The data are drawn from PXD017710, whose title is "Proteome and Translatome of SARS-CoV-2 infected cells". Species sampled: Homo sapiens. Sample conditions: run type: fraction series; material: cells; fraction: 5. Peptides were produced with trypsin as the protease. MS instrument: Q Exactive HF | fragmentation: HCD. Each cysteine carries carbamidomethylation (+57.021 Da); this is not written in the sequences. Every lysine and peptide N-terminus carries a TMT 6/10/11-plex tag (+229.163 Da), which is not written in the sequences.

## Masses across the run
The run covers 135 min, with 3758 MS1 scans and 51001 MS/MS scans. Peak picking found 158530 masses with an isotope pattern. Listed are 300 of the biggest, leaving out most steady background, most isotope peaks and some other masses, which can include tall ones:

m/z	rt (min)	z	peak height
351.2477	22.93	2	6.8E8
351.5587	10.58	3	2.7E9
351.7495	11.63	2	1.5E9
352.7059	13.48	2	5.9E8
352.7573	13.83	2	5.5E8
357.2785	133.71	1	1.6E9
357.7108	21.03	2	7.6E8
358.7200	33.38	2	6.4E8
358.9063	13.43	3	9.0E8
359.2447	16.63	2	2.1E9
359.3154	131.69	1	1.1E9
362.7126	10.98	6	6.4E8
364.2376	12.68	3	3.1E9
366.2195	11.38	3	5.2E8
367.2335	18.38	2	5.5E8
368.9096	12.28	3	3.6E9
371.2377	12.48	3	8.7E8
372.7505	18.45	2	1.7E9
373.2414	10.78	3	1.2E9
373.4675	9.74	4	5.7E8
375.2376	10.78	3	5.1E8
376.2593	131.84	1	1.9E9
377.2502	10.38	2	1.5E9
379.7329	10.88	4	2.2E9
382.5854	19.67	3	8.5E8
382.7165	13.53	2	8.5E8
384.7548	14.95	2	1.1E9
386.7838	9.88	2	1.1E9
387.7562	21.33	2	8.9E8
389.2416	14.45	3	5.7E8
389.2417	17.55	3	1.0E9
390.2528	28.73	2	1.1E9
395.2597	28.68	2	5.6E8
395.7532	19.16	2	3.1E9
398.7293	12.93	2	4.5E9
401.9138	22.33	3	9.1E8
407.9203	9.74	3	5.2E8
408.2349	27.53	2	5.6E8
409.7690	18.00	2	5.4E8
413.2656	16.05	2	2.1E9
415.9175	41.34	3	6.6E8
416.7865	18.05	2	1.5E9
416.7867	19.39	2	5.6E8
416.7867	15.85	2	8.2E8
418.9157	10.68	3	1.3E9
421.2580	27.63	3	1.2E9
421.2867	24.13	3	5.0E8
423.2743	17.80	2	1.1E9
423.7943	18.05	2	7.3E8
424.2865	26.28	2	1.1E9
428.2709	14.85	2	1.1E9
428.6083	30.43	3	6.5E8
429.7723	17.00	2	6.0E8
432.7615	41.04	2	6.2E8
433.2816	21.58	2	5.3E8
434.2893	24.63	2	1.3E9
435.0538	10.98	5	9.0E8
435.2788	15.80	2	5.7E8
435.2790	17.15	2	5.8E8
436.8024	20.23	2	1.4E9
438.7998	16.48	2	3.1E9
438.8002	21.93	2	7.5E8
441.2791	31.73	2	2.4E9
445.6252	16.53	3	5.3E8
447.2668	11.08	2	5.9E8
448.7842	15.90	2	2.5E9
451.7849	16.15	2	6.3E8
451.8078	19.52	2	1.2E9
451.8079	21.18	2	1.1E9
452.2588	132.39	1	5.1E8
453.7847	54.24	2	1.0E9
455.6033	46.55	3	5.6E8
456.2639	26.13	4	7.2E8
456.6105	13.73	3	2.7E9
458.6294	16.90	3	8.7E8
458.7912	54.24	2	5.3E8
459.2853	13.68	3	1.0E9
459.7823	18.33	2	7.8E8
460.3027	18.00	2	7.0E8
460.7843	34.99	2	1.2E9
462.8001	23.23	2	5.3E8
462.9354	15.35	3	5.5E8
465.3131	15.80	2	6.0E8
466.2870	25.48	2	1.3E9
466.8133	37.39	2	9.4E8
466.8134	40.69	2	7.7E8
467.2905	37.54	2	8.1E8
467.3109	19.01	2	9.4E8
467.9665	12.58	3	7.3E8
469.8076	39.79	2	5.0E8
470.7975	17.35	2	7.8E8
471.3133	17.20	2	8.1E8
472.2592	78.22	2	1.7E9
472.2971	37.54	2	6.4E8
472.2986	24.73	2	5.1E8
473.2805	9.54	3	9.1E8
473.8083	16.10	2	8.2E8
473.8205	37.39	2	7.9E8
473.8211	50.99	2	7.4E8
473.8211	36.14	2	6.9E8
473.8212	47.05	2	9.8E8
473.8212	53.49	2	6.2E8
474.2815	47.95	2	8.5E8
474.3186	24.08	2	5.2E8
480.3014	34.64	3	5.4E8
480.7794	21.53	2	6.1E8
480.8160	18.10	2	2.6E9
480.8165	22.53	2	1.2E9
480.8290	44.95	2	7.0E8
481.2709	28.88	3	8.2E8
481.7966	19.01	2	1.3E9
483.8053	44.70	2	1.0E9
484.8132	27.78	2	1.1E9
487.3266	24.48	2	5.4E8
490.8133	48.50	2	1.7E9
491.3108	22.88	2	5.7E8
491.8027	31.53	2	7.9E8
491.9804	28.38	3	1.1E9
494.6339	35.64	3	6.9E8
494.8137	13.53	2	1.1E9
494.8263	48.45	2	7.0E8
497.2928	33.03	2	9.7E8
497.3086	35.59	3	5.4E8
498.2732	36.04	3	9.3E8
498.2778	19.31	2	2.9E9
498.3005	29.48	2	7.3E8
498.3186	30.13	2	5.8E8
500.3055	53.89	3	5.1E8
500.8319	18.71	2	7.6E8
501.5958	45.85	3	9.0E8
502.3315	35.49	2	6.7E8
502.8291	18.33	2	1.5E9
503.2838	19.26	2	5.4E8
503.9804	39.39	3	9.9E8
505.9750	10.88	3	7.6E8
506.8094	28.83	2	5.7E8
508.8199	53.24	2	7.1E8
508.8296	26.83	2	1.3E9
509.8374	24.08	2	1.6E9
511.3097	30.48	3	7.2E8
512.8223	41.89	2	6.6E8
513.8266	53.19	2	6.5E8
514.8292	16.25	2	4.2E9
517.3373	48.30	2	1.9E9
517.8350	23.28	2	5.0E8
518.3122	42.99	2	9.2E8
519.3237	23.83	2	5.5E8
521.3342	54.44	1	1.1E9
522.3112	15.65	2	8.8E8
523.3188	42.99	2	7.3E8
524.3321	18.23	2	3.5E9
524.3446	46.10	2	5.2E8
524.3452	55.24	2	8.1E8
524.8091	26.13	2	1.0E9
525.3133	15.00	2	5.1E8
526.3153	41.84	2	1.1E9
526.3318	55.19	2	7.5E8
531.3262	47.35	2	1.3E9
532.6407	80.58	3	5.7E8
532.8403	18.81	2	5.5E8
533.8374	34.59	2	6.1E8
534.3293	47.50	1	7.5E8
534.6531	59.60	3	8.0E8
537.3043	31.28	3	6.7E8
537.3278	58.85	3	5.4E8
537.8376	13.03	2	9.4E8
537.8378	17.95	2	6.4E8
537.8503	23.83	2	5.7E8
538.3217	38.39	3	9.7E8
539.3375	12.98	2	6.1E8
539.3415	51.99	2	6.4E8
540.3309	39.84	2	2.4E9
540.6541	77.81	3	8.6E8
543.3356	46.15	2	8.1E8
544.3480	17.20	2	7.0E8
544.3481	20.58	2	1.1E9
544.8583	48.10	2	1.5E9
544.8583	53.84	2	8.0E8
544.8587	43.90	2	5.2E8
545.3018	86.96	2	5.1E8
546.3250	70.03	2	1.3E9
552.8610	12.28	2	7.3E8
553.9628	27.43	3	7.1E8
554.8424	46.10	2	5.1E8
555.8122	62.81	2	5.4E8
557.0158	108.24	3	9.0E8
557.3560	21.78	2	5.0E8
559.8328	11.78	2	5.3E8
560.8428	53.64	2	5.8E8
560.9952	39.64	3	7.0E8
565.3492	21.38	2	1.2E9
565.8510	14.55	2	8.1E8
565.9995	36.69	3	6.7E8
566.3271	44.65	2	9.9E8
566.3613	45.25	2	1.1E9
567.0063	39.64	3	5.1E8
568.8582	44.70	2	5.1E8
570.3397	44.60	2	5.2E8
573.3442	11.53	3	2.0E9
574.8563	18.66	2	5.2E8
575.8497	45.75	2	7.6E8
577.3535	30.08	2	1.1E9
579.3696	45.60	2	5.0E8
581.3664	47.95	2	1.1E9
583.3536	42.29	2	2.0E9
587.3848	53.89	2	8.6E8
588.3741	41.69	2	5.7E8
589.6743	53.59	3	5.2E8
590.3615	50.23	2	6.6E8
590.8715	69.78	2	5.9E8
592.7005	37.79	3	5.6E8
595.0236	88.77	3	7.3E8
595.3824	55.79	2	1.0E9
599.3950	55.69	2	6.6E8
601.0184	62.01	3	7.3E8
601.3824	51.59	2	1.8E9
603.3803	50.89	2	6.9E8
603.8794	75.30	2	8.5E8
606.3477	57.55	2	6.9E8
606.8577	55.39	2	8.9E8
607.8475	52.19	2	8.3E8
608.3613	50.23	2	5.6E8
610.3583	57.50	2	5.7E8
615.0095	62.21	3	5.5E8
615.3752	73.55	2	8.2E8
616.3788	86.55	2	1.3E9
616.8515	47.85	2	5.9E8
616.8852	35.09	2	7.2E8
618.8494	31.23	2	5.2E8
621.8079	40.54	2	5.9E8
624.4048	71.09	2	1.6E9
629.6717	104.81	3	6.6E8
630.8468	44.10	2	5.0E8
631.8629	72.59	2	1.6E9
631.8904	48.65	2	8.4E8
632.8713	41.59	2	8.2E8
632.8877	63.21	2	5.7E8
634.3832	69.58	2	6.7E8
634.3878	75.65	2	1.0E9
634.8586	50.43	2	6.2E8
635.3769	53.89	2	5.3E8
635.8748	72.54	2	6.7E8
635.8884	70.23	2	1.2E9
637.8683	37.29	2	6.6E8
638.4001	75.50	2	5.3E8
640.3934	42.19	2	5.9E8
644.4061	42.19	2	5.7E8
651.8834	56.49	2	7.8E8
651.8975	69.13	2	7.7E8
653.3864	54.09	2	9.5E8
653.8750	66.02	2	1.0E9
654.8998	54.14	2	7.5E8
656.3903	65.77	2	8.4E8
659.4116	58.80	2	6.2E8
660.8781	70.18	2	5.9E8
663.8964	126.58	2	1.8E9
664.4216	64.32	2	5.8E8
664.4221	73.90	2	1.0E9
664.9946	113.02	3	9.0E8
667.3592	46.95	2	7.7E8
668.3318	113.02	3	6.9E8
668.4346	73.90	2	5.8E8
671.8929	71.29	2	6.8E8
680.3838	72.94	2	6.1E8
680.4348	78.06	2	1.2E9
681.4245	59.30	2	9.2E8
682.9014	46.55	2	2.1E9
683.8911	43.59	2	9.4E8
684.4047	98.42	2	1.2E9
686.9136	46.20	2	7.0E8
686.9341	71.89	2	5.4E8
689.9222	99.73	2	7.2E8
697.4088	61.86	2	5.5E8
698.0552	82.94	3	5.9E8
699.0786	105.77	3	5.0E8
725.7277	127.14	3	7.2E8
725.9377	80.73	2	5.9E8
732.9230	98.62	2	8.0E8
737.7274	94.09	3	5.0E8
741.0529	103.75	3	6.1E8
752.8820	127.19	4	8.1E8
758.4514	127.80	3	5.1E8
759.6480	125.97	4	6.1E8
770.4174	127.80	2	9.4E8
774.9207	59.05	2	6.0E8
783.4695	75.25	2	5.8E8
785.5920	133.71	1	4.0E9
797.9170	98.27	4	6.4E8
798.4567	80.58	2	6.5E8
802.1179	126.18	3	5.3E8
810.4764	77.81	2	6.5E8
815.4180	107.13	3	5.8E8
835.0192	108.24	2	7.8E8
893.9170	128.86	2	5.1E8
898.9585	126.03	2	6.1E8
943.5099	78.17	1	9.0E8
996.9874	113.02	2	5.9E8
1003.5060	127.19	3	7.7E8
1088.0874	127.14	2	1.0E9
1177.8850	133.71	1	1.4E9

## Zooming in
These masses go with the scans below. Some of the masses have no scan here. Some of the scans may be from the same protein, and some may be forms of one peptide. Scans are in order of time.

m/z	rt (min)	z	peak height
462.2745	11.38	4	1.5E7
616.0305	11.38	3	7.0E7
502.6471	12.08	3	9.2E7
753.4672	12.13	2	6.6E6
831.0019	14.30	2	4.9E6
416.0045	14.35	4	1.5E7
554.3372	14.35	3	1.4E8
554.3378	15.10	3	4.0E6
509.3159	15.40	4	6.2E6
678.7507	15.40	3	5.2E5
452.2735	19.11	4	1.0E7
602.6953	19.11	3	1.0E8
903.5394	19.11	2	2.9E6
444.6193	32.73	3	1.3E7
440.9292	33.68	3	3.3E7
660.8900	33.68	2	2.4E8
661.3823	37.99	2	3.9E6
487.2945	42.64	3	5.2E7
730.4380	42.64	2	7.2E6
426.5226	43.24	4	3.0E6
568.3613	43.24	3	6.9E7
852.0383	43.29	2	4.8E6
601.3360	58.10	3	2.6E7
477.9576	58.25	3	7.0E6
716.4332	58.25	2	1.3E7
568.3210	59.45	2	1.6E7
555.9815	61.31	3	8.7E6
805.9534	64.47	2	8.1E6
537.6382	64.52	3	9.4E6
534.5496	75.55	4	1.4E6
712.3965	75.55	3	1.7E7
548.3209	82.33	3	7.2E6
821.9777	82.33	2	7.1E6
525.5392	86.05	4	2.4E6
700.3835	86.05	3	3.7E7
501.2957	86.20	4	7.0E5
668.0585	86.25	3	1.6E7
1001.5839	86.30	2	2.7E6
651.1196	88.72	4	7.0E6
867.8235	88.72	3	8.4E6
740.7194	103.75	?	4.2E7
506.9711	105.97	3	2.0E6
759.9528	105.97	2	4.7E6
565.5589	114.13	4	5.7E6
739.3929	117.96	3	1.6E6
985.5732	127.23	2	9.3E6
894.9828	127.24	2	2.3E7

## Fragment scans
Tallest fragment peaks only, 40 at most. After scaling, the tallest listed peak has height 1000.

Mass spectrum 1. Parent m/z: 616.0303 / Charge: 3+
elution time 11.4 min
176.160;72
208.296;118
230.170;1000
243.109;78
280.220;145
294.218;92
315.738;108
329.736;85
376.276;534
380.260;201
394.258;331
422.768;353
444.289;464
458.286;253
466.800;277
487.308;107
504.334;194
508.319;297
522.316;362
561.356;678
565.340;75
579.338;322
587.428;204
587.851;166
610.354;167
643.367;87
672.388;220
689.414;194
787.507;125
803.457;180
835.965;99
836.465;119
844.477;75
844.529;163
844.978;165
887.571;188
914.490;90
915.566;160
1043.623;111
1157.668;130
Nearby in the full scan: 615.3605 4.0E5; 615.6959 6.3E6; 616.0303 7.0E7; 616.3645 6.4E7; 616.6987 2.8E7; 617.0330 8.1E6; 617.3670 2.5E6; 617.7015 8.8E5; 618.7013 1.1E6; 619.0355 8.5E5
Match: KAEGAQNQGQK
Assignment confidence: 0.99
Annotated peaks: whole tag (230.17); internal-QN (243.11); b1^2+ (294.22); b2^2+ (329.74); y1 (376.28); b3^2+ (394.26); b4^2+ (422.77); b5^2+ (458.29); y2-NH3 (487.31); y2 (504.33); b6^2+ (522.32); y3 (561.36); b7^2+ (579.34); b1 (587.43); precursor-NH3^3+ (610.35); b8^2+ (643.37); y4-NH3 (672.39); y4 (689.41); b3 (787.51); y5 (803.46); b4 (844.53); a5 (887.57); y6-NH3 (914.49); b5 (915.57); b6 (1043.62); b7 (1157.67)

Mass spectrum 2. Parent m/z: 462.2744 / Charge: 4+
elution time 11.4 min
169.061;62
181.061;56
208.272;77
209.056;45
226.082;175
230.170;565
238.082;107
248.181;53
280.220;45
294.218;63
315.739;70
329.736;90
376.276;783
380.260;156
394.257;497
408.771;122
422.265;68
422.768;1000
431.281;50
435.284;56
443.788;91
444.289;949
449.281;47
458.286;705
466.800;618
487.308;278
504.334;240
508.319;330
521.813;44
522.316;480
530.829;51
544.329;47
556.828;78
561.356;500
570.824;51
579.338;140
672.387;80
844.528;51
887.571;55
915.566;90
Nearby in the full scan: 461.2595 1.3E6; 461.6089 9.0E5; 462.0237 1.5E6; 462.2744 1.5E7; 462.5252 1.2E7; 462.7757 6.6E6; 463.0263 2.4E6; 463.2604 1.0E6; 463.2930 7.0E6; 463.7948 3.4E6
The same neutral mass as scan 1, in a different charge state and at about the same time. Shared peaks include that scan's b4^2+, b5, b5^2+, b6^2+, b7^2+, y1, y2 and y3.
Match: KAEGAQNQGQK
Assignment confidence: 0.99
Annotated peaks: whole tag (230.17); b1^2+ (294.22); b2^2+ (329.74); y1 (376.28); b3^2+ (394.26); b4^2+ (422.77); b5-H2O^2+ (449.28); b5^2+ (458.29); y2-NH3 (487.31); y2 (504.33); b6^2+ (522.32); y3-NH3 (544.33); y3 (561.36); b7-NH3^2+ (570.82); b7^2+ (579.34); y4-NH3 (672.39); b4 (844.53); a5 (887.57); b5 (915.57)

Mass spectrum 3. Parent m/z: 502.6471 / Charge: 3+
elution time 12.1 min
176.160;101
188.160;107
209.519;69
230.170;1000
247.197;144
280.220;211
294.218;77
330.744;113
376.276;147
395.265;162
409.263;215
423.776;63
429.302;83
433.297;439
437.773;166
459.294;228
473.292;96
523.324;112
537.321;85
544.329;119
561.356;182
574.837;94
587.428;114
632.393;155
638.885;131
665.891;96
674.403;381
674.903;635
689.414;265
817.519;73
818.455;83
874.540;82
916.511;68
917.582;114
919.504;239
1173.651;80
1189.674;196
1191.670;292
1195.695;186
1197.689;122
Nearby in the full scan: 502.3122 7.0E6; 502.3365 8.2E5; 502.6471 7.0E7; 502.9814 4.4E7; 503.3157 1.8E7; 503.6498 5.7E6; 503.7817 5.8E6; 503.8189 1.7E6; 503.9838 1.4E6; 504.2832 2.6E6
Match: KTEGAQGK
Assignment confidence: 0.99
Annotated peaks: whole tag (230.17); b1^2+ (294.22); y1 (376.28); b3^2+ (409.26); y2 (433.30); b4^2+ (437.77); b5^2+ (473.29); b6^2+ (537.32); y3-NH3 (544.33); y3 (561.36); b1 (587.43); y4 (632.39); y5 (689.41); b3 (817.52); y6 (818.46); b4 (874.54); y7 (919.50)

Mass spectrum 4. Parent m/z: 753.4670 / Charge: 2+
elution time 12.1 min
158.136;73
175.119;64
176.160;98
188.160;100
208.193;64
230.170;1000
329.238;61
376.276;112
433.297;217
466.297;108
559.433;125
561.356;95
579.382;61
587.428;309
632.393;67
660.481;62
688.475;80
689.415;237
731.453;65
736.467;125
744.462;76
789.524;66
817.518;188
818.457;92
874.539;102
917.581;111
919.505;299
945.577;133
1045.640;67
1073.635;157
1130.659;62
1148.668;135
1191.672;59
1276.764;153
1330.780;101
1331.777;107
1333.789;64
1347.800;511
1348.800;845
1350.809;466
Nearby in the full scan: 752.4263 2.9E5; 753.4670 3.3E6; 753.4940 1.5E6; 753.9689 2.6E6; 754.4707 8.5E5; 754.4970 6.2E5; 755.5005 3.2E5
Same neutral mass as scan 3, at another charge and at about the same time. The peaks in common include that scan's b4, y1, y2, y3, y4, y5, y6 and y7.
Match: KTEGAQGK
Assignment confidence: 0.99
Annotated peaks: whole tag (230.17); y1 (376.28); y2 (433.30); a1 (559.43); y3 (561.36); b1 (587.43); y4 (632.39); a2 (660.48); b2 (688.48); y5 (689.42); precursor-H2O^2+ (744.46); a3 (789.52); b3 (817.52); y6 (818.46); b4 (874.54); a5 (917.58); y7 (919.51); b5 (945.58); a6 (1045.64); b6 (1073.64); b7 (1130.66)

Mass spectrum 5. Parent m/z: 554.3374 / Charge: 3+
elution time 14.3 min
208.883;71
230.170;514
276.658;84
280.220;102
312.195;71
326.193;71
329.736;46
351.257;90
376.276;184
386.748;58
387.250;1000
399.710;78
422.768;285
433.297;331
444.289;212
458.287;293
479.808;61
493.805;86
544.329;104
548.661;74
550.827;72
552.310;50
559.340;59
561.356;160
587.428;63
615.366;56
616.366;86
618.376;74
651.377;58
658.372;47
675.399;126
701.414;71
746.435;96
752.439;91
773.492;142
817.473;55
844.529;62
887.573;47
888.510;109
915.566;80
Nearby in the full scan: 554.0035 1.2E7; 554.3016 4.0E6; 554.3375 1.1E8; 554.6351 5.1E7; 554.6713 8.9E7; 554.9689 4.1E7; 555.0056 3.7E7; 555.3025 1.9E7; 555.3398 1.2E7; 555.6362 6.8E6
Match: KADAAANQGK
Assignment confidence: 0.99
Annotated peaks: whole tag (230.17); b2^2+ (329.74); y1 (376.28); b3^2+ (387.25); b4^2+ (422.77); y2 (433.30); b5^2+ (458.29); b6^2+ (493.81); y3-NH3 (544.33); precursor-NH3^3+ (548.66); b7^2+ (550.83); y3 (561.36); b1 (587.43); y4-NH3 (658.37); y4 (675.40); y5 (746.44); b3 (773.49); y6 (817.47); b4 (844.53); a5 (887.57); y7 (888.51); b5 (915.57)

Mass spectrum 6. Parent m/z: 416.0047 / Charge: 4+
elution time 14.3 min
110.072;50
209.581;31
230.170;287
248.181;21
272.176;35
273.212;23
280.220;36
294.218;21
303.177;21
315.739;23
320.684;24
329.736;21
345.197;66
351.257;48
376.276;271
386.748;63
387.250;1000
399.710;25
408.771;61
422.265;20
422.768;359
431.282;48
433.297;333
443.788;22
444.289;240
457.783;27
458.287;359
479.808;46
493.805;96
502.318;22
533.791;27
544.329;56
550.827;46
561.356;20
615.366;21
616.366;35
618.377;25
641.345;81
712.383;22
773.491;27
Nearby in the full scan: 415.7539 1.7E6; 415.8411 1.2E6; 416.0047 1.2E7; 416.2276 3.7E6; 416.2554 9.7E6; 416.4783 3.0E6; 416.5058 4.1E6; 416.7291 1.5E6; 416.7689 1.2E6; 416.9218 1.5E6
The same neutral mass as scan 5, at another charge and at about the same time. Shared peaks include scan 5's b3^2+, b4^2+, b5^2+, b6^2+, b7^2+, y1, y2 and y3.
Match: KADAAANQGK
Assignment confidence: 0.99
Annotated peaks: whole tag (230.17); b1^2+ (294.22); b2^2+ (329.74); y1 (376.28); b3^2+ (387.25); b4^2+ (422.77); y2 (433.30); b5^2+ (458.29); b6^2+ (493.81); y3-NH3 (544.33); b7^2+ (550.83); y3 (561.36); b3 (773.49)

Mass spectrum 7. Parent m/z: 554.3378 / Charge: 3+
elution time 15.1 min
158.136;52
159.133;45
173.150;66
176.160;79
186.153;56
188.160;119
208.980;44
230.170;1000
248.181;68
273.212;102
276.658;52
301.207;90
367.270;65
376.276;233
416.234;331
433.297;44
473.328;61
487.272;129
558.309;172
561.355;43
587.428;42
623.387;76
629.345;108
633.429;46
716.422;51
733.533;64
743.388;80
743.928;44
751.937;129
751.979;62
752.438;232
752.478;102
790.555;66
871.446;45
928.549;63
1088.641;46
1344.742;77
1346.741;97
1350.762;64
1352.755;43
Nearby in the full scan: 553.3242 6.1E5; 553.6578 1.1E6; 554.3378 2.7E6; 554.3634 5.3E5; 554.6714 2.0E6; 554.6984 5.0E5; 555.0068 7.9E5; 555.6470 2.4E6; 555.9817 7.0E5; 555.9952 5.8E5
Match: ADAAANQGKK
Assignment confidence: 0.99
Annotated peaks: whole tag (230.17); a1 (273.21); b1 (301.21); y2^2+ (367.27); y1 (376.28); b2 (416.23); b3 (487.27); b4 (558.31); y8^2+ (623.39); b5 (629.35); y2 (733.53); b6 (743.39); y3 (790.56); b7 (871.45)

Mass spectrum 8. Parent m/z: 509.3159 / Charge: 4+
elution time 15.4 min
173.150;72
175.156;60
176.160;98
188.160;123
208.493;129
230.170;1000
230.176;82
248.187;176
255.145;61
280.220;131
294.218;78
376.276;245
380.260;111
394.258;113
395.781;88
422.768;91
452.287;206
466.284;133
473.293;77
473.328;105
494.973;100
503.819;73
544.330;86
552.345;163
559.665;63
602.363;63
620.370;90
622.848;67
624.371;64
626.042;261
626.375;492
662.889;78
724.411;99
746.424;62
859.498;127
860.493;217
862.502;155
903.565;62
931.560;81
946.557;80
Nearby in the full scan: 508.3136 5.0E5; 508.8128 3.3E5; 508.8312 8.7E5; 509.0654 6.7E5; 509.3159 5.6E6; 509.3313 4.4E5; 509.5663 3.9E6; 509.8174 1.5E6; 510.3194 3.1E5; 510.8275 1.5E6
Match: KAEGSPSEGKK
Assignment confidence: 0.99
Annotated peaks: whole tag (230.17); b1^2+ (294.22); y1 (376.28); b3^2+ (394.26); y3^2+ (395.78); b4^2+ (422.77); b5^2+ (466.28); y5^2+ (503.82); internal-EGK (544.33); y6^2+ (552.35); b8^2+ (622.85); y8^2+ (624.37); y10^2+ (724.41); a5 (903.57); b5 (931.56)

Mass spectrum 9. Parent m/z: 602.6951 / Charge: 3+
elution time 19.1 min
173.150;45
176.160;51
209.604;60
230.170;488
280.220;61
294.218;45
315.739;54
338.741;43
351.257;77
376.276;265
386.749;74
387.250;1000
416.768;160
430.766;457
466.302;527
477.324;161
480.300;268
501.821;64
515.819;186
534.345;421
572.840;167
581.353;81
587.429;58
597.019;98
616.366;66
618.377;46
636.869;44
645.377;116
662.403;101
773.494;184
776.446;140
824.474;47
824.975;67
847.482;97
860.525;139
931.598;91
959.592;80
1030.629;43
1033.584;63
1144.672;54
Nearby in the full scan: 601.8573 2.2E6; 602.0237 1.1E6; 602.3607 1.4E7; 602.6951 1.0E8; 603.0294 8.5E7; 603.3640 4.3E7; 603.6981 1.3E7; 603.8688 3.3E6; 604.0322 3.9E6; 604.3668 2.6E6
Match: KADSVANQGTK
Assignment confidence: 0.99
Annotated peaks: whole tag (230.17); b1^2+ (294.22); y1 (376.28); b3^2+ (387.25); b4^2+ (430.77); y2 (477.32); b5^2+ (480.30); b6^2+ (515.82); y3 (534.35); b7^2+ (572.84); b1 (587.43); precursor-NH3^3+ (597.02); b8^2+ (636.87); y4-NH3 (645.38); y4 (662.40); b3 (773.49); y5 (776.45); y6 (847.48); b4 (860.53); a5 (931.60); b5 (959.59); b6 (1030.63); y8 (1033.58); b7 (1144.67)

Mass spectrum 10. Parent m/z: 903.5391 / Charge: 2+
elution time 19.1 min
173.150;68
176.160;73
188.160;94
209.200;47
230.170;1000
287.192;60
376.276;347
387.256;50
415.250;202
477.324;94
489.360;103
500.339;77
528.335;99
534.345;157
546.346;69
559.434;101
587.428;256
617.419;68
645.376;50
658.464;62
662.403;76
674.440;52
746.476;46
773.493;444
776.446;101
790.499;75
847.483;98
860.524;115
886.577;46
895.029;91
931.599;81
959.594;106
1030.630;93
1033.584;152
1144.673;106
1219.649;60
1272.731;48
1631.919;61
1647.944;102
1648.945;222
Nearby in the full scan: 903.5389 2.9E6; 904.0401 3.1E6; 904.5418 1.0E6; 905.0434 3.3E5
Same neutral mass as scan 9, in a different charge state and at about the same time. The peaks in common include that scan's b7, y1, y2, y3, y4, y5, y6 and y8.
Match: KADSVANQGTK
Assignment confidence: 0.99
Annotated peaks: whole tag (230.17); y1 (376.28); y2 (477.32); y3 (534.35); a1 (559.43); b1 (587.43); y4-NH3 (645.38); b2 (658.46); y4 (662.40); b3 (773.49); y5 (776.45); y6 (847.48); b4 (860.52); precursor-NH3^2+ (895.03); a5 (931.60); b5 (959.59); b6 (1030.63); y8 (1033.58); b7 (1144.67); y10 (1219.65); b8 (1272.73)

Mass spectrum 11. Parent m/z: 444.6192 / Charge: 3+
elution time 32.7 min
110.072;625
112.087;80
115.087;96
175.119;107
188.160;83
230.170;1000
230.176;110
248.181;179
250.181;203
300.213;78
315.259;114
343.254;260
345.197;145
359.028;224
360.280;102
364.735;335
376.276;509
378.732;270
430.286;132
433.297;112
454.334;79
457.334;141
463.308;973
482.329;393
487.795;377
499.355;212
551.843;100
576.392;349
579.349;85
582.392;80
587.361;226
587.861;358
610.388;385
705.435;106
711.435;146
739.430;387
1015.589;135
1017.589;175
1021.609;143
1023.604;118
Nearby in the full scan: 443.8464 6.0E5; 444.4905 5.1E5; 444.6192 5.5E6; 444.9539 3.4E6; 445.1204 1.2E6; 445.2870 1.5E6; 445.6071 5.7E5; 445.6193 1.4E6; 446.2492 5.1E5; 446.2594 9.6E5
Match: LRQELSK
Assignment confidence: 0.60
Also possible: IRQELSK (confidence 0.40)
I/L variants: identical fragment masses.
Annotated peaks (first sequence): R-NH3 immonium (112.09); whole tag (230.17); b2^2+ (250.18); a1 (315.26); b1 (343.25); y1 (376.28); b4^2+ (378.73); y2 (463.31); b2-NH3 (482.33); b2 (499.36); y3 (576.39); b3-NH3 (610.39); y4 (705.44); b4-NH3 (739.43)

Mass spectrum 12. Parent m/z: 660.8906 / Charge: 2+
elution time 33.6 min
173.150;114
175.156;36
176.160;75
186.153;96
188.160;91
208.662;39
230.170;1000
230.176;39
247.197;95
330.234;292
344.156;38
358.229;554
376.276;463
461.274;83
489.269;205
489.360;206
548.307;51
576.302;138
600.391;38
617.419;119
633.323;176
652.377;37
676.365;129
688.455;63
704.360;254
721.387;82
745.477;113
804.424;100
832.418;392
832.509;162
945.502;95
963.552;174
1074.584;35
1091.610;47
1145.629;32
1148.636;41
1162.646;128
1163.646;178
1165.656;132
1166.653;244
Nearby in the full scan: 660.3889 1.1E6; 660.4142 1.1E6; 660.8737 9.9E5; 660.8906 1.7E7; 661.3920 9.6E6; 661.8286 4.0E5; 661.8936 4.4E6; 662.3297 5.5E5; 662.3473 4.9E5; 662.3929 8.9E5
Match: QMSGAQIK
Assignment confidence: 0.99
Annotated peaks: whole tag (230.17); a1 (330.23); internal-SGAQ (344.16); b1 (358.23); y1 (376.28); a2 (461.27); b2 (489.27); y2 (489.36); a3 (548.31); b3 (576.30); y3-NH3 (600.39); y3 (617.42); b4 (633.32); precursor-NH3^2+ (652.38); a5 (676.37); y4 (688.46); b5 (704.36); y5 (745.48); a6 (804.42); b6 (832.42); y6 (832.51); b7 (945.50); y7 (963.55)

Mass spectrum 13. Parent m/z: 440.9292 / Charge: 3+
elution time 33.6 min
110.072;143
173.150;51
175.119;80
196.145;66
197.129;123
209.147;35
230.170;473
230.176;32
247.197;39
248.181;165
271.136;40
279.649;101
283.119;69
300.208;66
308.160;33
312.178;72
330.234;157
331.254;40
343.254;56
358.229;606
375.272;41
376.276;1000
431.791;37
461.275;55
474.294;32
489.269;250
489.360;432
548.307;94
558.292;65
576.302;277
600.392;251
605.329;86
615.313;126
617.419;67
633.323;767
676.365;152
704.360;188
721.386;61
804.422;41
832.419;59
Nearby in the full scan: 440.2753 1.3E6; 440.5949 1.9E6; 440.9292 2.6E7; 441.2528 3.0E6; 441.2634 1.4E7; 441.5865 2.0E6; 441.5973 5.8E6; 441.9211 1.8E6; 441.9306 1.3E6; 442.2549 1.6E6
The same neutral mass as scan 12, at another charge and at about the same time. Shared peaks include scan 12's b2, b3, b4, b5, b6, y1, y2 and y3.
Match: QMSGAQIK
Assignment confidence: 0.99
Annotated peaks: whole tag (230.17); a1 (330.23); b1 (358.23); y1 (376.28); a2 (461.28); b2 (489.27); y2 (489.36); a3 (548.31); b3-H2O (558.29); b3 (576.30); y3-NH3 (600.39); a4 (605.33); b4-H2O (615.31); y3 (617.42); b4 (633.32); a5 (676.37); b5 (704.36); a6 (804.42); b6 (832.42)

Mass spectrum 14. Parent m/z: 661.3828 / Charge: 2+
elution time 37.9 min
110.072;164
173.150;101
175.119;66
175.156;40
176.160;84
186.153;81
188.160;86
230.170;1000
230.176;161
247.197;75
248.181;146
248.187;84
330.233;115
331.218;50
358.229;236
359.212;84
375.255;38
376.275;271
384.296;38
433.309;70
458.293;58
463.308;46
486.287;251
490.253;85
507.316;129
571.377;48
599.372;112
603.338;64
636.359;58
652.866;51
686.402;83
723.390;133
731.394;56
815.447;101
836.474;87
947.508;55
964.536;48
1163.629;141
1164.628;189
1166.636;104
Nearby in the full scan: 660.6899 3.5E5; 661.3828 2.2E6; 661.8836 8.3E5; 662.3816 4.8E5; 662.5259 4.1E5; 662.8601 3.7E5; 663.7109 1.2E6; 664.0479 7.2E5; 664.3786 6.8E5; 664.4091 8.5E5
Match: QQLSEMK
Assignment confidence: 0.99
Annotated peaks: whole tag (230.17); a1 (330.23); b1 (358.23); y1 (376.28); a2 (458.29); b2 (486.29); y2 (507.32); a3 (571.38); b3 (599.37); y3 (636.36); precursor-NH3^2+ (652.87); b4 (686.40); y4 (723.39); b5 (815.45); y5 (836.47); y6-NH3 (947.51); y6 (964.54)

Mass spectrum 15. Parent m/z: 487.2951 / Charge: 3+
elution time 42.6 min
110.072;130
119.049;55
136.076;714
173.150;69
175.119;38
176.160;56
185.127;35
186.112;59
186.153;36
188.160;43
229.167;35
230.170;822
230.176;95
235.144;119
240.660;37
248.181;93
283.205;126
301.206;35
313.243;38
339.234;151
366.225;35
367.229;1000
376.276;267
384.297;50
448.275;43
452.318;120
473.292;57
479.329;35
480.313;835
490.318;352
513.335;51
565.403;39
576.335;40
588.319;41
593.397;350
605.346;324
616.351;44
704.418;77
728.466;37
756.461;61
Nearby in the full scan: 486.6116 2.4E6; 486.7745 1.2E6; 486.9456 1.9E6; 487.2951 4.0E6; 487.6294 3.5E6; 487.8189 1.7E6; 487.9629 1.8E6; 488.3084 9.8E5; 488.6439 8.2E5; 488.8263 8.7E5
Match: HIIYVDNK
Assignment confidence: 0.99
Annotated peaks: H immonium (110.07); Y immonium (136.08); whole tag (230.17); b2^2+ (240.66); a1 (339.23); b1 (367.23); y1 (376.28); a2 (452.32); y2-NH3 (473.29); b2 (480.31); y2 (490.32); a3 (565.40); y3-NH3 (588.32); b3 (593.40); y3 (605.35); y4 (704.42); a4 (728.47); b4 (756.46)

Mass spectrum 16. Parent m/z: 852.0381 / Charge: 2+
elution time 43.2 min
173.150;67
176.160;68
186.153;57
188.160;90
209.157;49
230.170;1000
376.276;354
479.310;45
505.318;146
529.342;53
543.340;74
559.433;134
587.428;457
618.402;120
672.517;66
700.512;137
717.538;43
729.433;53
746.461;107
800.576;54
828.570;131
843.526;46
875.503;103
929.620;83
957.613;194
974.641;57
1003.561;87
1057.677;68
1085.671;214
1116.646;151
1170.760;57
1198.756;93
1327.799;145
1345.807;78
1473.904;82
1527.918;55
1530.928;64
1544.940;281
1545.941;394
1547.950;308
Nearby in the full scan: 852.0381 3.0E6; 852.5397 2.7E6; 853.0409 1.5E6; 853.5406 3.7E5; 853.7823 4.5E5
Match: KLQEQLEK
Assignment confidence: 0.99
Annotated peaks: whole tag (230.17); y1 (376.28); b4^2+ (479.31); y2 (505.32); b5^2+ (543.34); a1 (559.43); b1 (587.43); y3 (618.40); a2 (672.52); b2 (700.51); y4-NH3 (729.43); y4 (746.46); a3 (800.58); b3 (828.57); precursor-NH3^2+ (843.53); y5 (875.50); a4 (929.62); b4 (957.61); y6 (1003.56); a5 (1057.68); b5 (1085.67); y7 (1116.65); a6 (1170.76); b6 (1198.76); b7 (1327.80)

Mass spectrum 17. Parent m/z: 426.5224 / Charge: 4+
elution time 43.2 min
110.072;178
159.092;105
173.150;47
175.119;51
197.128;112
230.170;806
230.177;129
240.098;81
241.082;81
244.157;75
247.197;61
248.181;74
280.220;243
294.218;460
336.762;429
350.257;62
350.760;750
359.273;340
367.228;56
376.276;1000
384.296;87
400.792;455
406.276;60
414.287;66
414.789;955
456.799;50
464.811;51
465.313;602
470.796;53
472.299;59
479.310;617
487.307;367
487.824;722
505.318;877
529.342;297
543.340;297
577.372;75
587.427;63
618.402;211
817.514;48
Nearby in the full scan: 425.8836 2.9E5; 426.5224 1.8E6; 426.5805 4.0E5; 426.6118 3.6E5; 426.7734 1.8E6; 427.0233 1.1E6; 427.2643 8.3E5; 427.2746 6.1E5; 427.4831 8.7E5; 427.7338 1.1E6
The same neutral mass as scan 16, at another charge and at about the same time. Shared peaks include that scan's b1, b4^2+, b5^2+, y1, y2 and y3.
Match: KLQEQLEK
Assignment confidence: 0.99
Annotated peaks: whole tag (230.17); y2-H2O^2+ (244.16); b1^2+ (294.22); b2^2+ (350.76); y1 (376.28); b3-NH3^2+ (406.28); b3^2+ (414.79); b4-NH3^2+ (470.80); b4^2+ (479.31); y2-H2O (487.31); y2 (505.32); b5^2+ (543.34); b1 (587.43); y3 (618.40)

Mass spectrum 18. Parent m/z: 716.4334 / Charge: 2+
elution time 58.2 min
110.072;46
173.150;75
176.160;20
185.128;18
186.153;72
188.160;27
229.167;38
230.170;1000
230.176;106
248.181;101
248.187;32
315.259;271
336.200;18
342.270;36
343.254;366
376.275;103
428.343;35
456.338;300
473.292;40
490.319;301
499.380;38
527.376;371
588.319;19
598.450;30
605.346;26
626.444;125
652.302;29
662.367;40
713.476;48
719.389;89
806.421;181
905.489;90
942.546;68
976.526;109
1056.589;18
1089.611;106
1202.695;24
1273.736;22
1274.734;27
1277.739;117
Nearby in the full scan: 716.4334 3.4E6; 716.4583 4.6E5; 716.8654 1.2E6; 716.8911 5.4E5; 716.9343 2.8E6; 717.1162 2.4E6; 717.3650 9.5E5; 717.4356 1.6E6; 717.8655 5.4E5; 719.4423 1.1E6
Match: ILAVSGGDNK
Assignment confidence: 0.99
Annotated peaks: internal-LA (185.13); whole tag (230.17); a1 (315.26); b1 (343.25); y1 (376.28); a2 (428.34); b2 (456.34); y2-NH3 (473.29); y2 (490.32); a3 (499.38); b3 (527.38); y3-NH3 (588.32); a4 (598.45); y3 (605.35); b4 (626.44); y4 (662.37); b5 (713.48); y5 (719.39); y6 (806.42); y7 (905.49); b8 (942.55); y8 (976.53); b9 (1056.59); y9 (1089.61)

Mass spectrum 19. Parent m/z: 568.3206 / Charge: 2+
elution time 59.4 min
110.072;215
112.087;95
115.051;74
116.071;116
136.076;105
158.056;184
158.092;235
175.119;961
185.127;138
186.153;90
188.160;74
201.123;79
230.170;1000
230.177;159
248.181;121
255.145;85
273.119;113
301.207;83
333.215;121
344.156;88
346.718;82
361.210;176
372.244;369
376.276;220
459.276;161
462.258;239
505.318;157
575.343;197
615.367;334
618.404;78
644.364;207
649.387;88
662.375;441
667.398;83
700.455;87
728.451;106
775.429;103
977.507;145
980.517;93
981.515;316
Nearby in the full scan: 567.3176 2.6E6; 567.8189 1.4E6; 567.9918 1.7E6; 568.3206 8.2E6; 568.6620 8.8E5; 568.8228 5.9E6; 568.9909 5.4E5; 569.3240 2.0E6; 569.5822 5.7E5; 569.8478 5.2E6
Match: MTLSLADR
Assignment confidence: 0.99
Annotated peaks: R-NH3 immonium (112.09); y1-NH3 (158.09); y1 (175.12); whole tag (230.17); y2-NH3 (273.12); a1 (333.22); y3-NH3 (344.16); b1 (361.21); b2 (462.26); b3 (575.34); b4-H2O (644.36); b4 (662.38); y7 (775.43)

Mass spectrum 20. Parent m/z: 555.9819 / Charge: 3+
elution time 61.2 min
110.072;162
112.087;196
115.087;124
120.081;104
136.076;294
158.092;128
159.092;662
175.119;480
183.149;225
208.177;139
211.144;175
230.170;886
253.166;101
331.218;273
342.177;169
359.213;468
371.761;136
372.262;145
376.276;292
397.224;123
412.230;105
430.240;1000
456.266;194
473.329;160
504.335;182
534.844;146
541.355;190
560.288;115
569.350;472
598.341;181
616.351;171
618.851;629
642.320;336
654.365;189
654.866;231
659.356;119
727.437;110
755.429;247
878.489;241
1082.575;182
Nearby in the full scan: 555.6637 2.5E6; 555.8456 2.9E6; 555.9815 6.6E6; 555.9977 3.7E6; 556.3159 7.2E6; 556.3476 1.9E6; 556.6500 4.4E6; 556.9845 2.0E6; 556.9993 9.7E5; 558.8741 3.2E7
Match: EPLWIRPDAPSR
Assignment confidence: 0.99
Annotated peaks: R-NH3 immonium (112.09); y1-NH3 (158.09); W immonium (159.09); y1 (175.12); internal-PL-CO (183.15); internal-PL (211.14); whole tag (230.17); a1 (331.22); y3-NH3 (342.18); b1 (359.21); internal-PLW (397.22); y4-H2O (412.23); y4 (430.24); b2 (456.27); a3 (541.36); b3 (569.35); b8^2+ (618.85); y6 (642.32); b9^2+ (654.37); b9^2+ M+1 (654.87); a4 (727.44); b4 (755.43)

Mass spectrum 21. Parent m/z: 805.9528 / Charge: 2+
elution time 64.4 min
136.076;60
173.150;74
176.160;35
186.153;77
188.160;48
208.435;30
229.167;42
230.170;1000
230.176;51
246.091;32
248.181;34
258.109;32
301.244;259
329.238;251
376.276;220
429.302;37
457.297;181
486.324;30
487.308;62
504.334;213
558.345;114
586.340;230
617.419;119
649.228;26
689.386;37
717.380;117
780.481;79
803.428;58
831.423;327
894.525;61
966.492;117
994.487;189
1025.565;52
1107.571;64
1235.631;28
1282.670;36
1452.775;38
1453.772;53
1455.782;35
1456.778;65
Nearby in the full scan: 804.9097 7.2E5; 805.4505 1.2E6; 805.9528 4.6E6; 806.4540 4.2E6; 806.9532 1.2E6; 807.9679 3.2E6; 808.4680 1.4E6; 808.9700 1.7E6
Match: VQEMNYIQK
Assignment confidence: 0.99
Annotated peaks: Y immonium (136.08); whole tag (230.17); internal-MN (246.09); internal-QE (258.11); a1 (301.24); b1 (329.24); y1 (376.28); a2 (429.30); b2 (457.30); y2-H2O (486.32); y2-NH3 (487.31); y2 (504.33); a3 (558.35); b3 (586.34); y3 (617.42); a4 (689.39); b4 (717.38); y4 (780.48); a5 (803.43); b5 (831.42); y5 (894.53); a6 (966.49); b6 (994.49); y6 (1025.57); b7 (1107.57); b8 (1235.63); y8 (1282.67)

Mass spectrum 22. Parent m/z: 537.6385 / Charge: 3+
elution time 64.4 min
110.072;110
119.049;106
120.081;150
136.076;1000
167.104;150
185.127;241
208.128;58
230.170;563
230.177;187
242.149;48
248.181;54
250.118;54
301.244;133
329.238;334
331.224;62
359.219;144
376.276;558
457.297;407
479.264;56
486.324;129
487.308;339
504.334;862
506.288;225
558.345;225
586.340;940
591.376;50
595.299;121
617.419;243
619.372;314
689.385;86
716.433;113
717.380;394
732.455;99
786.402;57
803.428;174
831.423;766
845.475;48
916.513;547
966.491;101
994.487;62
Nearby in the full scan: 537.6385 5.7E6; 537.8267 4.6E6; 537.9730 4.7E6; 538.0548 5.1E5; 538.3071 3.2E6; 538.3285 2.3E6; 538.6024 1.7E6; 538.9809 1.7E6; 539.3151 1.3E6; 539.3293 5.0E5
Same neutral mass as scan 21, in a different charge state and at about the same time. Shared peaks include that scan's b2, b3, b4, b5, b6, y1, y2 and y3.
Match: VQEMNYIQK
Assignment confidence: 0.99
Annotated peaks: Y immonium (136.08); whole tag (230.17); internal-IQ (242.15); a1 (301.24); b1 (329.24); y1 (376.28); b2 (457.30); y2-H2O (486.32); y2-NH3 (487.31); y2 (504.33); a3 (558.35); b3 (586.34); y3 (617.42); a4 (689.39); b4 (717.38); a5 (803.43); b5 (831.42); a6 (966.49); b6 (994.49)

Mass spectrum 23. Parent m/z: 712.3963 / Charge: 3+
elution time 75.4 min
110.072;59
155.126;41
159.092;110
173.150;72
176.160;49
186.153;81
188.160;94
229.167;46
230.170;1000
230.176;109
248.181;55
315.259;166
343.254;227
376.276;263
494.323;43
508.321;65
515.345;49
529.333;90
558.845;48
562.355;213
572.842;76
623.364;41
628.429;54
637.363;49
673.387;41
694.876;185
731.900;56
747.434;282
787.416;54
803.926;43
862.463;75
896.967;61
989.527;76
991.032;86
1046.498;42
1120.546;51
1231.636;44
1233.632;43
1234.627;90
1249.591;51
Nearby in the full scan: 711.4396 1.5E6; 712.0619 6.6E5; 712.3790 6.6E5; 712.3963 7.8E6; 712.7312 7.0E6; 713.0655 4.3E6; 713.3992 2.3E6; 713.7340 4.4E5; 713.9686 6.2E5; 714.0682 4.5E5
Match: LWKEEEDGQWK
Assignment confidence: 0.99
Annotated peaks: W immonium (159.09); whole tag (230.17); a1 (315.26); b1 (343.25); y1 (376.28); b4^2+ (508.32); b2 (529.33); y2 (562.36); b5^2+ (572.84); b6^2+ (637.36); y3-NH3 (673.39); b7^2+ (694.88); y4 (747.43); b9^2+ (787.42); y9^2+ (803.93); y5 (862.46); y10^2+ (896.97); y7 (1120.55); y8 (1249.59)

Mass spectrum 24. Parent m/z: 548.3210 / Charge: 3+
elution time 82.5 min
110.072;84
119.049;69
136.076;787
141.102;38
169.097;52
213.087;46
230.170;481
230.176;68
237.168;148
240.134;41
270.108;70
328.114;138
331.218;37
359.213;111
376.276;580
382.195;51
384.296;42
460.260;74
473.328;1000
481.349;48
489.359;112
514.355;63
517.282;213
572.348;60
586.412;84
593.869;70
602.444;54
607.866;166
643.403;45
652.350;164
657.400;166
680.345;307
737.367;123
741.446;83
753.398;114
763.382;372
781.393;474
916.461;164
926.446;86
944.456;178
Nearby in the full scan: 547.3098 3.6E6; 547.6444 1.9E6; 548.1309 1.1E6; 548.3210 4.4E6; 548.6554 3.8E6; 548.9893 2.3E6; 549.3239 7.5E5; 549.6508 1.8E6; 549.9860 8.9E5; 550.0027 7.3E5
Match: ETGYTYILPK
Assignment confidence: 0.99
Annotated peaks: Y immonium (136.08); whole tag (230.17); y2^2+ (237.17); a1 (331.22); b1 (359.21); y1 (376.28); b2 (460.26); y2 (473.33); b3 (517.28); y3 (586.41); a4 (652.35); b4 (680.35); a5 (753.40); b5-H2O (763.38); b5 (781.39); a6 (916.46); b6-H2O (926.45); b6 (944.46)

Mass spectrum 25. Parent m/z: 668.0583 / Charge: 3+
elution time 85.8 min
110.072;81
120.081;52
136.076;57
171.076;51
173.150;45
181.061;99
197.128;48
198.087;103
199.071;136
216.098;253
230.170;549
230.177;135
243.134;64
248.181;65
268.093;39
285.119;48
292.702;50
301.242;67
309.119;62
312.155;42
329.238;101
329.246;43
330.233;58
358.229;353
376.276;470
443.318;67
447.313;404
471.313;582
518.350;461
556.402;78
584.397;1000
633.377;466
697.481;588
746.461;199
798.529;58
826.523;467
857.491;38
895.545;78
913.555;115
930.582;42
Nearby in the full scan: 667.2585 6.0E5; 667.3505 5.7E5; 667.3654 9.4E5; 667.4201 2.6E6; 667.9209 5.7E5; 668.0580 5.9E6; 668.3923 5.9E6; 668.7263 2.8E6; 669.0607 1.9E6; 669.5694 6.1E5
Match: QLLLESQSQLDAAK
Assignment confidence: 0.99
Annotated peaks: internal-SQ-H2O (198.09); internal-SQ (216.10); whole tag (230.17); internal-LE (243.13); a1 (330.23); b1 (358.23); y1 (376.28); a2 (443.32); y2 (447.31); b2 (471.31); y3 (518.35); a3 (556.40); b3 (584.40); y4 (633.38); b4 (697.48); y5 (746.46); a5 (798.53); b5 (826.52); y6-NH3 (857.49); b6-H2O (895.55); b6 (913.56)

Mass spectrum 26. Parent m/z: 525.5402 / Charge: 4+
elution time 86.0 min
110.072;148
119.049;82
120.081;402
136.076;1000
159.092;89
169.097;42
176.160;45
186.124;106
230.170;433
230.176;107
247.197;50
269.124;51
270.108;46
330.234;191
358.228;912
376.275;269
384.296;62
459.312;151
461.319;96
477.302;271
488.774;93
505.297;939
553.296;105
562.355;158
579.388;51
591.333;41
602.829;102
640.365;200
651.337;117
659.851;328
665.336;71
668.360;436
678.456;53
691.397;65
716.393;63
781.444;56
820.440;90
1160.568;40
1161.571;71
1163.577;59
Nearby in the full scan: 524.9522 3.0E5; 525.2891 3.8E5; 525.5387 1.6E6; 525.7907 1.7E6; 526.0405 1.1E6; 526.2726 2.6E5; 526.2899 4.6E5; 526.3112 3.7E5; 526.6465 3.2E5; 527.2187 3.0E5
Match: QFYINVEREEWK
Assignment confidence: 0.99
Annotated peaks: F immonium (120.08); Y immonium (136.08); W immonium (159.09); whole tag (230.17); a1 (330.23); b1 (358.23); y1 (376.28); a2 (477.30); y5^2+ (488.77); b2 (505.30); y6^2+ (553.30); y2 (562.36); y7^2+ (602.83); b3-NH3 (651.34); y8^2+ (659.85); b3 (668.36); y3 (691.40); y9^2+ (716.39); b4 (781.44); y4 (820.44)

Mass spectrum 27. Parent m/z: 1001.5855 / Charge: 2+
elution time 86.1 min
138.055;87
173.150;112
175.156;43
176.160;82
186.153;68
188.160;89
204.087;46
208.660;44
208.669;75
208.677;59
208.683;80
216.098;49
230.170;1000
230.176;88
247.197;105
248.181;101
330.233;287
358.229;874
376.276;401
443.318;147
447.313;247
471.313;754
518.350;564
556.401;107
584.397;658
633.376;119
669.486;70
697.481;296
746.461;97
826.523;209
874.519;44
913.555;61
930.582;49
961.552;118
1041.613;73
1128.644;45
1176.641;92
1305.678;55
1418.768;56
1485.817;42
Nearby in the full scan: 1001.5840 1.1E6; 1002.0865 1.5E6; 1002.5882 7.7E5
Same neutral mass as scan 25, in a different charge state and at about the same time. Recurring here: scan 25's b4, b5, b6, y1, y2, y3, y4 and y5.
Match: QLLLESQSQLDAAK
Assignment confidence: 0.99
Annotated peaks: internal-SQ (216.10); whole tag (230.17); a1 (330.23); b1 (358.23); y1 (376.28); a2 (443.32); y2 (447.31); b2 (471.31); y3 (518.35); a3 (556.40); b3 (584.40); y4 (633.38); a4 (669.49); b4 (697.48); y5 (746.46); b5 (826.52); y6 (874.52); b6 (913.56); y7 (961.55); b7 (1041.61); b8 (1128.64); y9 (1176.64); y10 (1305.68); y11 (1418.77)

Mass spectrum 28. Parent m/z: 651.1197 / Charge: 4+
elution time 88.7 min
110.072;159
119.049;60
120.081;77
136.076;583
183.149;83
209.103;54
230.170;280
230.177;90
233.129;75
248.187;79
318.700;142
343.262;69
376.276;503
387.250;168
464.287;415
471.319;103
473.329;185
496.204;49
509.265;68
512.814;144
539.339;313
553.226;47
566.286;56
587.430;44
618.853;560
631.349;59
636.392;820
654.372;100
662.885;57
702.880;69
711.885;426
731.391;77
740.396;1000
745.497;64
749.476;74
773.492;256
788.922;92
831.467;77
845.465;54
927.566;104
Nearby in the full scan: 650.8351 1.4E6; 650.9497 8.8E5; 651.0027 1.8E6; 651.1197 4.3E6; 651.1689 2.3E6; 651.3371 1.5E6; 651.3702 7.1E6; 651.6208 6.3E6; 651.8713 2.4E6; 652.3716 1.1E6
Match: KGEPGPPDADGPLYLPYK
Assignment confidence: 0.99
Annotated peaks: Y immonium (136.08); whole tag (230.17); y3^2+ (318.70); y1 (376.28); b3^2+ (387.25); b5^2+ (464.29); internal-PPDAD (496.20); b6^2+ (512.81); y2 (539.34); internal-PPDADG (553.23); b1 (587.43); b8^2+ (618.85); y3 (636.39); b9^2+ (654.37); b10-H2O^2+ (702.88); b10^2+ (711.89); b11-H2O^2+ (731.39); b11^2+ (740.40); a3 (745.50); y4 (749.48); b3 (773.49); b12^2+ (788.92); b13^2+ (845.47); b5 (927.57)

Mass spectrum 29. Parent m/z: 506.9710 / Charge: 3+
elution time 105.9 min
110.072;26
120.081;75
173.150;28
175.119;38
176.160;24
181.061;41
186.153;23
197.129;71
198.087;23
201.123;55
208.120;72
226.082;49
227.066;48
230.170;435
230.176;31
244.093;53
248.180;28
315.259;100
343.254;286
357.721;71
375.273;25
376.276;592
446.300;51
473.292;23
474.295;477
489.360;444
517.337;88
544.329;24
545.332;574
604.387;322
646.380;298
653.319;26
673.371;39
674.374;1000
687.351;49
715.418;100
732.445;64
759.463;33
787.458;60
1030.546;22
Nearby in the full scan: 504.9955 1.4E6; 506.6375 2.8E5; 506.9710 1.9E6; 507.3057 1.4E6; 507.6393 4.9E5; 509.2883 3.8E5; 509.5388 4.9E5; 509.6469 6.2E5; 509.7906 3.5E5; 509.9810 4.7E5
Match: LMAEIQDLK
Assignment confidence: 0.99
Annotated peaks: whole tag (230.17); internal-QD (244.09); a1 (315.26); b1 (343.25); y4-H2O^2+ (357.72); y1 (376.28); a2 (446.30); b2 (474.30); y2 (489.36); a3 (517.34); b3 (545.33); y3 (604.39); a4 (646.38); b4 (674.37); y4-NH3 (715.42); y4 (732.45); a5 (759.46); b5 (787.46); b7 (1030.55)

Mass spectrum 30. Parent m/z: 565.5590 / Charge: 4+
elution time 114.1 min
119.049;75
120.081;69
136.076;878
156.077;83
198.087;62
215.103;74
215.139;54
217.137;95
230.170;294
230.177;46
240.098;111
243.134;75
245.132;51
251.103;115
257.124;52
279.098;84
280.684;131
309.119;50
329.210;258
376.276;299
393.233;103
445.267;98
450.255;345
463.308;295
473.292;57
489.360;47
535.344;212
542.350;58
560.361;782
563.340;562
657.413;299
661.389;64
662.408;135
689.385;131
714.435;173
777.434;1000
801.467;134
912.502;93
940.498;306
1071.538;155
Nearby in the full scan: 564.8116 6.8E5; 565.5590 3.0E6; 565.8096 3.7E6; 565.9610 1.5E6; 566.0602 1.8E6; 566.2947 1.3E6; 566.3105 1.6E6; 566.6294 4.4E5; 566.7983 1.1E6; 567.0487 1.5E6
Match: unidentified

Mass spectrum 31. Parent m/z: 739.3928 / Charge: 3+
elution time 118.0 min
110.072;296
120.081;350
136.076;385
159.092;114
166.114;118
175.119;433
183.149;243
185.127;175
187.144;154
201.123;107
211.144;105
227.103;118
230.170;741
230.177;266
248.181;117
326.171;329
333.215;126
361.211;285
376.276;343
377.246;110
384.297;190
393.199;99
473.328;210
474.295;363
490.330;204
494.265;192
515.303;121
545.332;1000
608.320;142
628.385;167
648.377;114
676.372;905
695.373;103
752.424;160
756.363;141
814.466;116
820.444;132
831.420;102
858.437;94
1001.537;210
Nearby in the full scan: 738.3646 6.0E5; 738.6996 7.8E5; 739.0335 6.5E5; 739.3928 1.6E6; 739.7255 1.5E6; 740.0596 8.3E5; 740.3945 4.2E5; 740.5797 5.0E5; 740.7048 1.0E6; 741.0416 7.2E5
Match: MLAMPIDLDTLSPEERR
Assignment confidence: 0.99
Annotated peaks: y2^2+ (166.11); y1 (175.12); internal-PI-CO (183.15); internal-LA (185.13); internal-LS (201.12); internal-PI (211.14); internal-PE (227.10); whole tag (230.17); internal-PID (326.17); a1 (333.22); b1 (361.21); b2 (474.30); y8^2+ (494.27); b3 (545.33); y10^2+ (608.32); a4 (648.38); b4 (676.37); y6-NH3 (756.36); b7 (1001.54)

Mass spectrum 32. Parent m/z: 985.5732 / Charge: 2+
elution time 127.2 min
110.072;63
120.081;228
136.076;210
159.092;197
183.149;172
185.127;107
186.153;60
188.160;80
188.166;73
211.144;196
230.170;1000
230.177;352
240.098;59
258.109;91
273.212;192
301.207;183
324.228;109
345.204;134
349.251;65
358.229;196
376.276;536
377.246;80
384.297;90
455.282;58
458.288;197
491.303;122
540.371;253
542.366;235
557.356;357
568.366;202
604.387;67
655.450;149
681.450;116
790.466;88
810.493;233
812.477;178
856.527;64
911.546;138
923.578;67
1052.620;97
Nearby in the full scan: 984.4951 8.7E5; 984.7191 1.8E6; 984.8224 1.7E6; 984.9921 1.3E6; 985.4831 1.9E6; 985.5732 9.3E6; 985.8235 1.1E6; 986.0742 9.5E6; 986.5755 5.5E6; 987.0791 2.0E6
Match: AGPILELEQWIDK
Assignment confidence: 0.99
Annotated peaks: W immonium (159.09); whole tag (230.17); a1 (273.21); b1 (301.21); internal-PIL (324.23); b2 (358.23); y1 (376.28); b3 (455.28); y2 (491.30); a4 (540.37); b4 (568.37); y3 (604.39); b5 (681.45); y4 (790.47); b6 (810.49); b7 (923.58); b8 (1052.62)

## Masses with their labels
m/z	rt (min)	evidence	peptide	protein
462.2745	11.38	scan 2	KAEGAQNQGQK	RRBP1
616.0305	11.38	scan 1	KAEGAQNQGQK	RRBP1
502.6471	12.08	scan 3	KTEGAQGK	RRBP1
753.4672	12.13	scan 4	KTEGAQGK	RRBP1
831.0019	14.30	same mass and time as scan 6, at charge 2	KADAAANQGK	RRBP1
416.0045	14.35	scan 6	KADAAANQGK	RRBP1
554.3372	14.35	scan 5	KADAAANQGK	RRBP1
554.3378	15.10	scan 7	ADAAANQGKK	RRBP1
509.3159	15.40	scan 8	KAEGSPSEGKK	RRBP1
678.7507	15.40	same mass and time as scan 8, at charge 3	KAEGSPSEGKK	RRBP1
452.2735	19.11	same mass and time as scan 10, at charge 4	KADSVANQGTK	RRBP1
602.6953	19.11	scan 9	KADSVANQGTK	RRBP1
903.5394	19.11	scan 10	KADSVANQGTK	RRBP1
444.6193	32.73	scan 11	LRQELSK (I or L uncertain)	RRBP1 (or a close relative)
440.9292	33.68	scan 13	QMSGAQIK	PCBP1 (or a close relative)
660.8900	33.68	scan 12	QMSGAQIK	PCBP1 (or a close relative)
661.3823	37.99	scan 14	QQLSEMK	RRBP1
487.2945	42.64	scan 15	HIIYVDNK	ACSL4
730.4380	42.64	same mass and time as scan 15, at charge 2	HIIYVDNK	ACSL4
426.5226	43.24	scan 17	KLQEQLEK	RRBP1
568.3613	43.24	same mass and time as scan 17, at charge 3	KLQEQLEK	RRBP1
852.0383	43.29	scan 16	KLQEQLEK	RRBP1
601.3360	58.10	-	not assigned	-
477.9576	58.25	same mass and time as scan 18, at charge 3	ILAVSGGDNK	SEC13
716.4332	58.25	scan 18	ILAVSGGDNK	SEC13
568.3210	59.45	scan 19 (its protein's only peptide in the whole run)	MTLSLADR	LEO1 (rests on one peptide)
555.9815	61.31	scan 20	EPLWIRPDAPSR	CBS
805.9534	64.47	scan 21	VQEMNYIQK	ACSL4
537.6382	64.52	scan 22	VQEMNYIQK	ACSL4
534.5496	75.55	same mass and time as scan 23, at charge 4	LWKEEEDGQWK	SEC13
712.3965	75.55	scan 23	LWKEEEDGQWK	SEC13
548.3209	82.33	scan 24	ETGYTYILPK	PRPF8
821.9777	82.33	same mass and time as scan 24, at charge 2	ETGYTYILPK	PRPF8
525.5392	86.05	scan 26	QFYINVEREEWK	EIF4A1 (or a close relative)
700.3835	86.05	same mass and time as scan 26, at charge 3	QFYINVEREEWK	EIF4A1 (or a close relative)
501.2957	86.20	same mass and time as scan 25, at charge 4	QLLLESQSQLDAAK	RRBP1
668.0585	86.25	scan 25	QLLLESQSQLDAAK	RRBP1
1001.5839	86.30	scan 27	QLLLESQSQLDAAK	RRBP1
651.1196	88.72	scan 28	KGEPGPPDADGPLYLPYK	RRBP1
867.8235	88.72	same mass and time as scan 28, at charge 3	KGEPGPPDADGPLYLPYK	RRBP1
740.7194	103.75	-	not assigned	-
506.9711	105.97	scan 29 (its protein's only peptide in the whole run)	LMAEIQDLK	THOC5 (rests on one peptide)
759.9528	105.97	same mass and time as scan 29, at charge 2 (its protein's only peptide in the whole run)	LMAEIQDLK	THOC5 (rests on one peptide)
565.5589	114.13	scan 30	not assigned	-
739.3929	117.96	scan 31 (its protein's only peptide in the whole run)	MLAMPIDLDTLSPEERR	MRPL55 (rests on one peptide)
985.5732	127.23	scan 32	AGPILELEQWIDK	MMAB
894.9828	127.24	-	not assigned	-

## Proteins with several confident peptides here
- Scans 1, 2, 3, 4, 5, 6, 7, 8, 9, 10, 11, 14, 16, 17, 25, 27 and 28: 11 peptides of Ribosome-binding protein 1 (RRBP1, Q9P2E9). These scans cover residues 501-511, 521-528, 549-559, 569-579, 589-599, 634-651, 827-833, 1228-1241, 1256-1262 and 1390-1397 of its 1410 residues. 1 of the peptides could also come from a close relative.
- Scans 15, 21 and 22: 2 peptides of Long-chain-fatty-acid--CoA ligase 4 (ACSL4, O60488). These scans cover residues 224-231 and 389-397 of its 711 residues.
- Scans 18 and 23: 2 peptides of Protein SEC13 homolog (SEC13, P55735). These scans cover residues 193-203 and 276-285 of its 322 residues.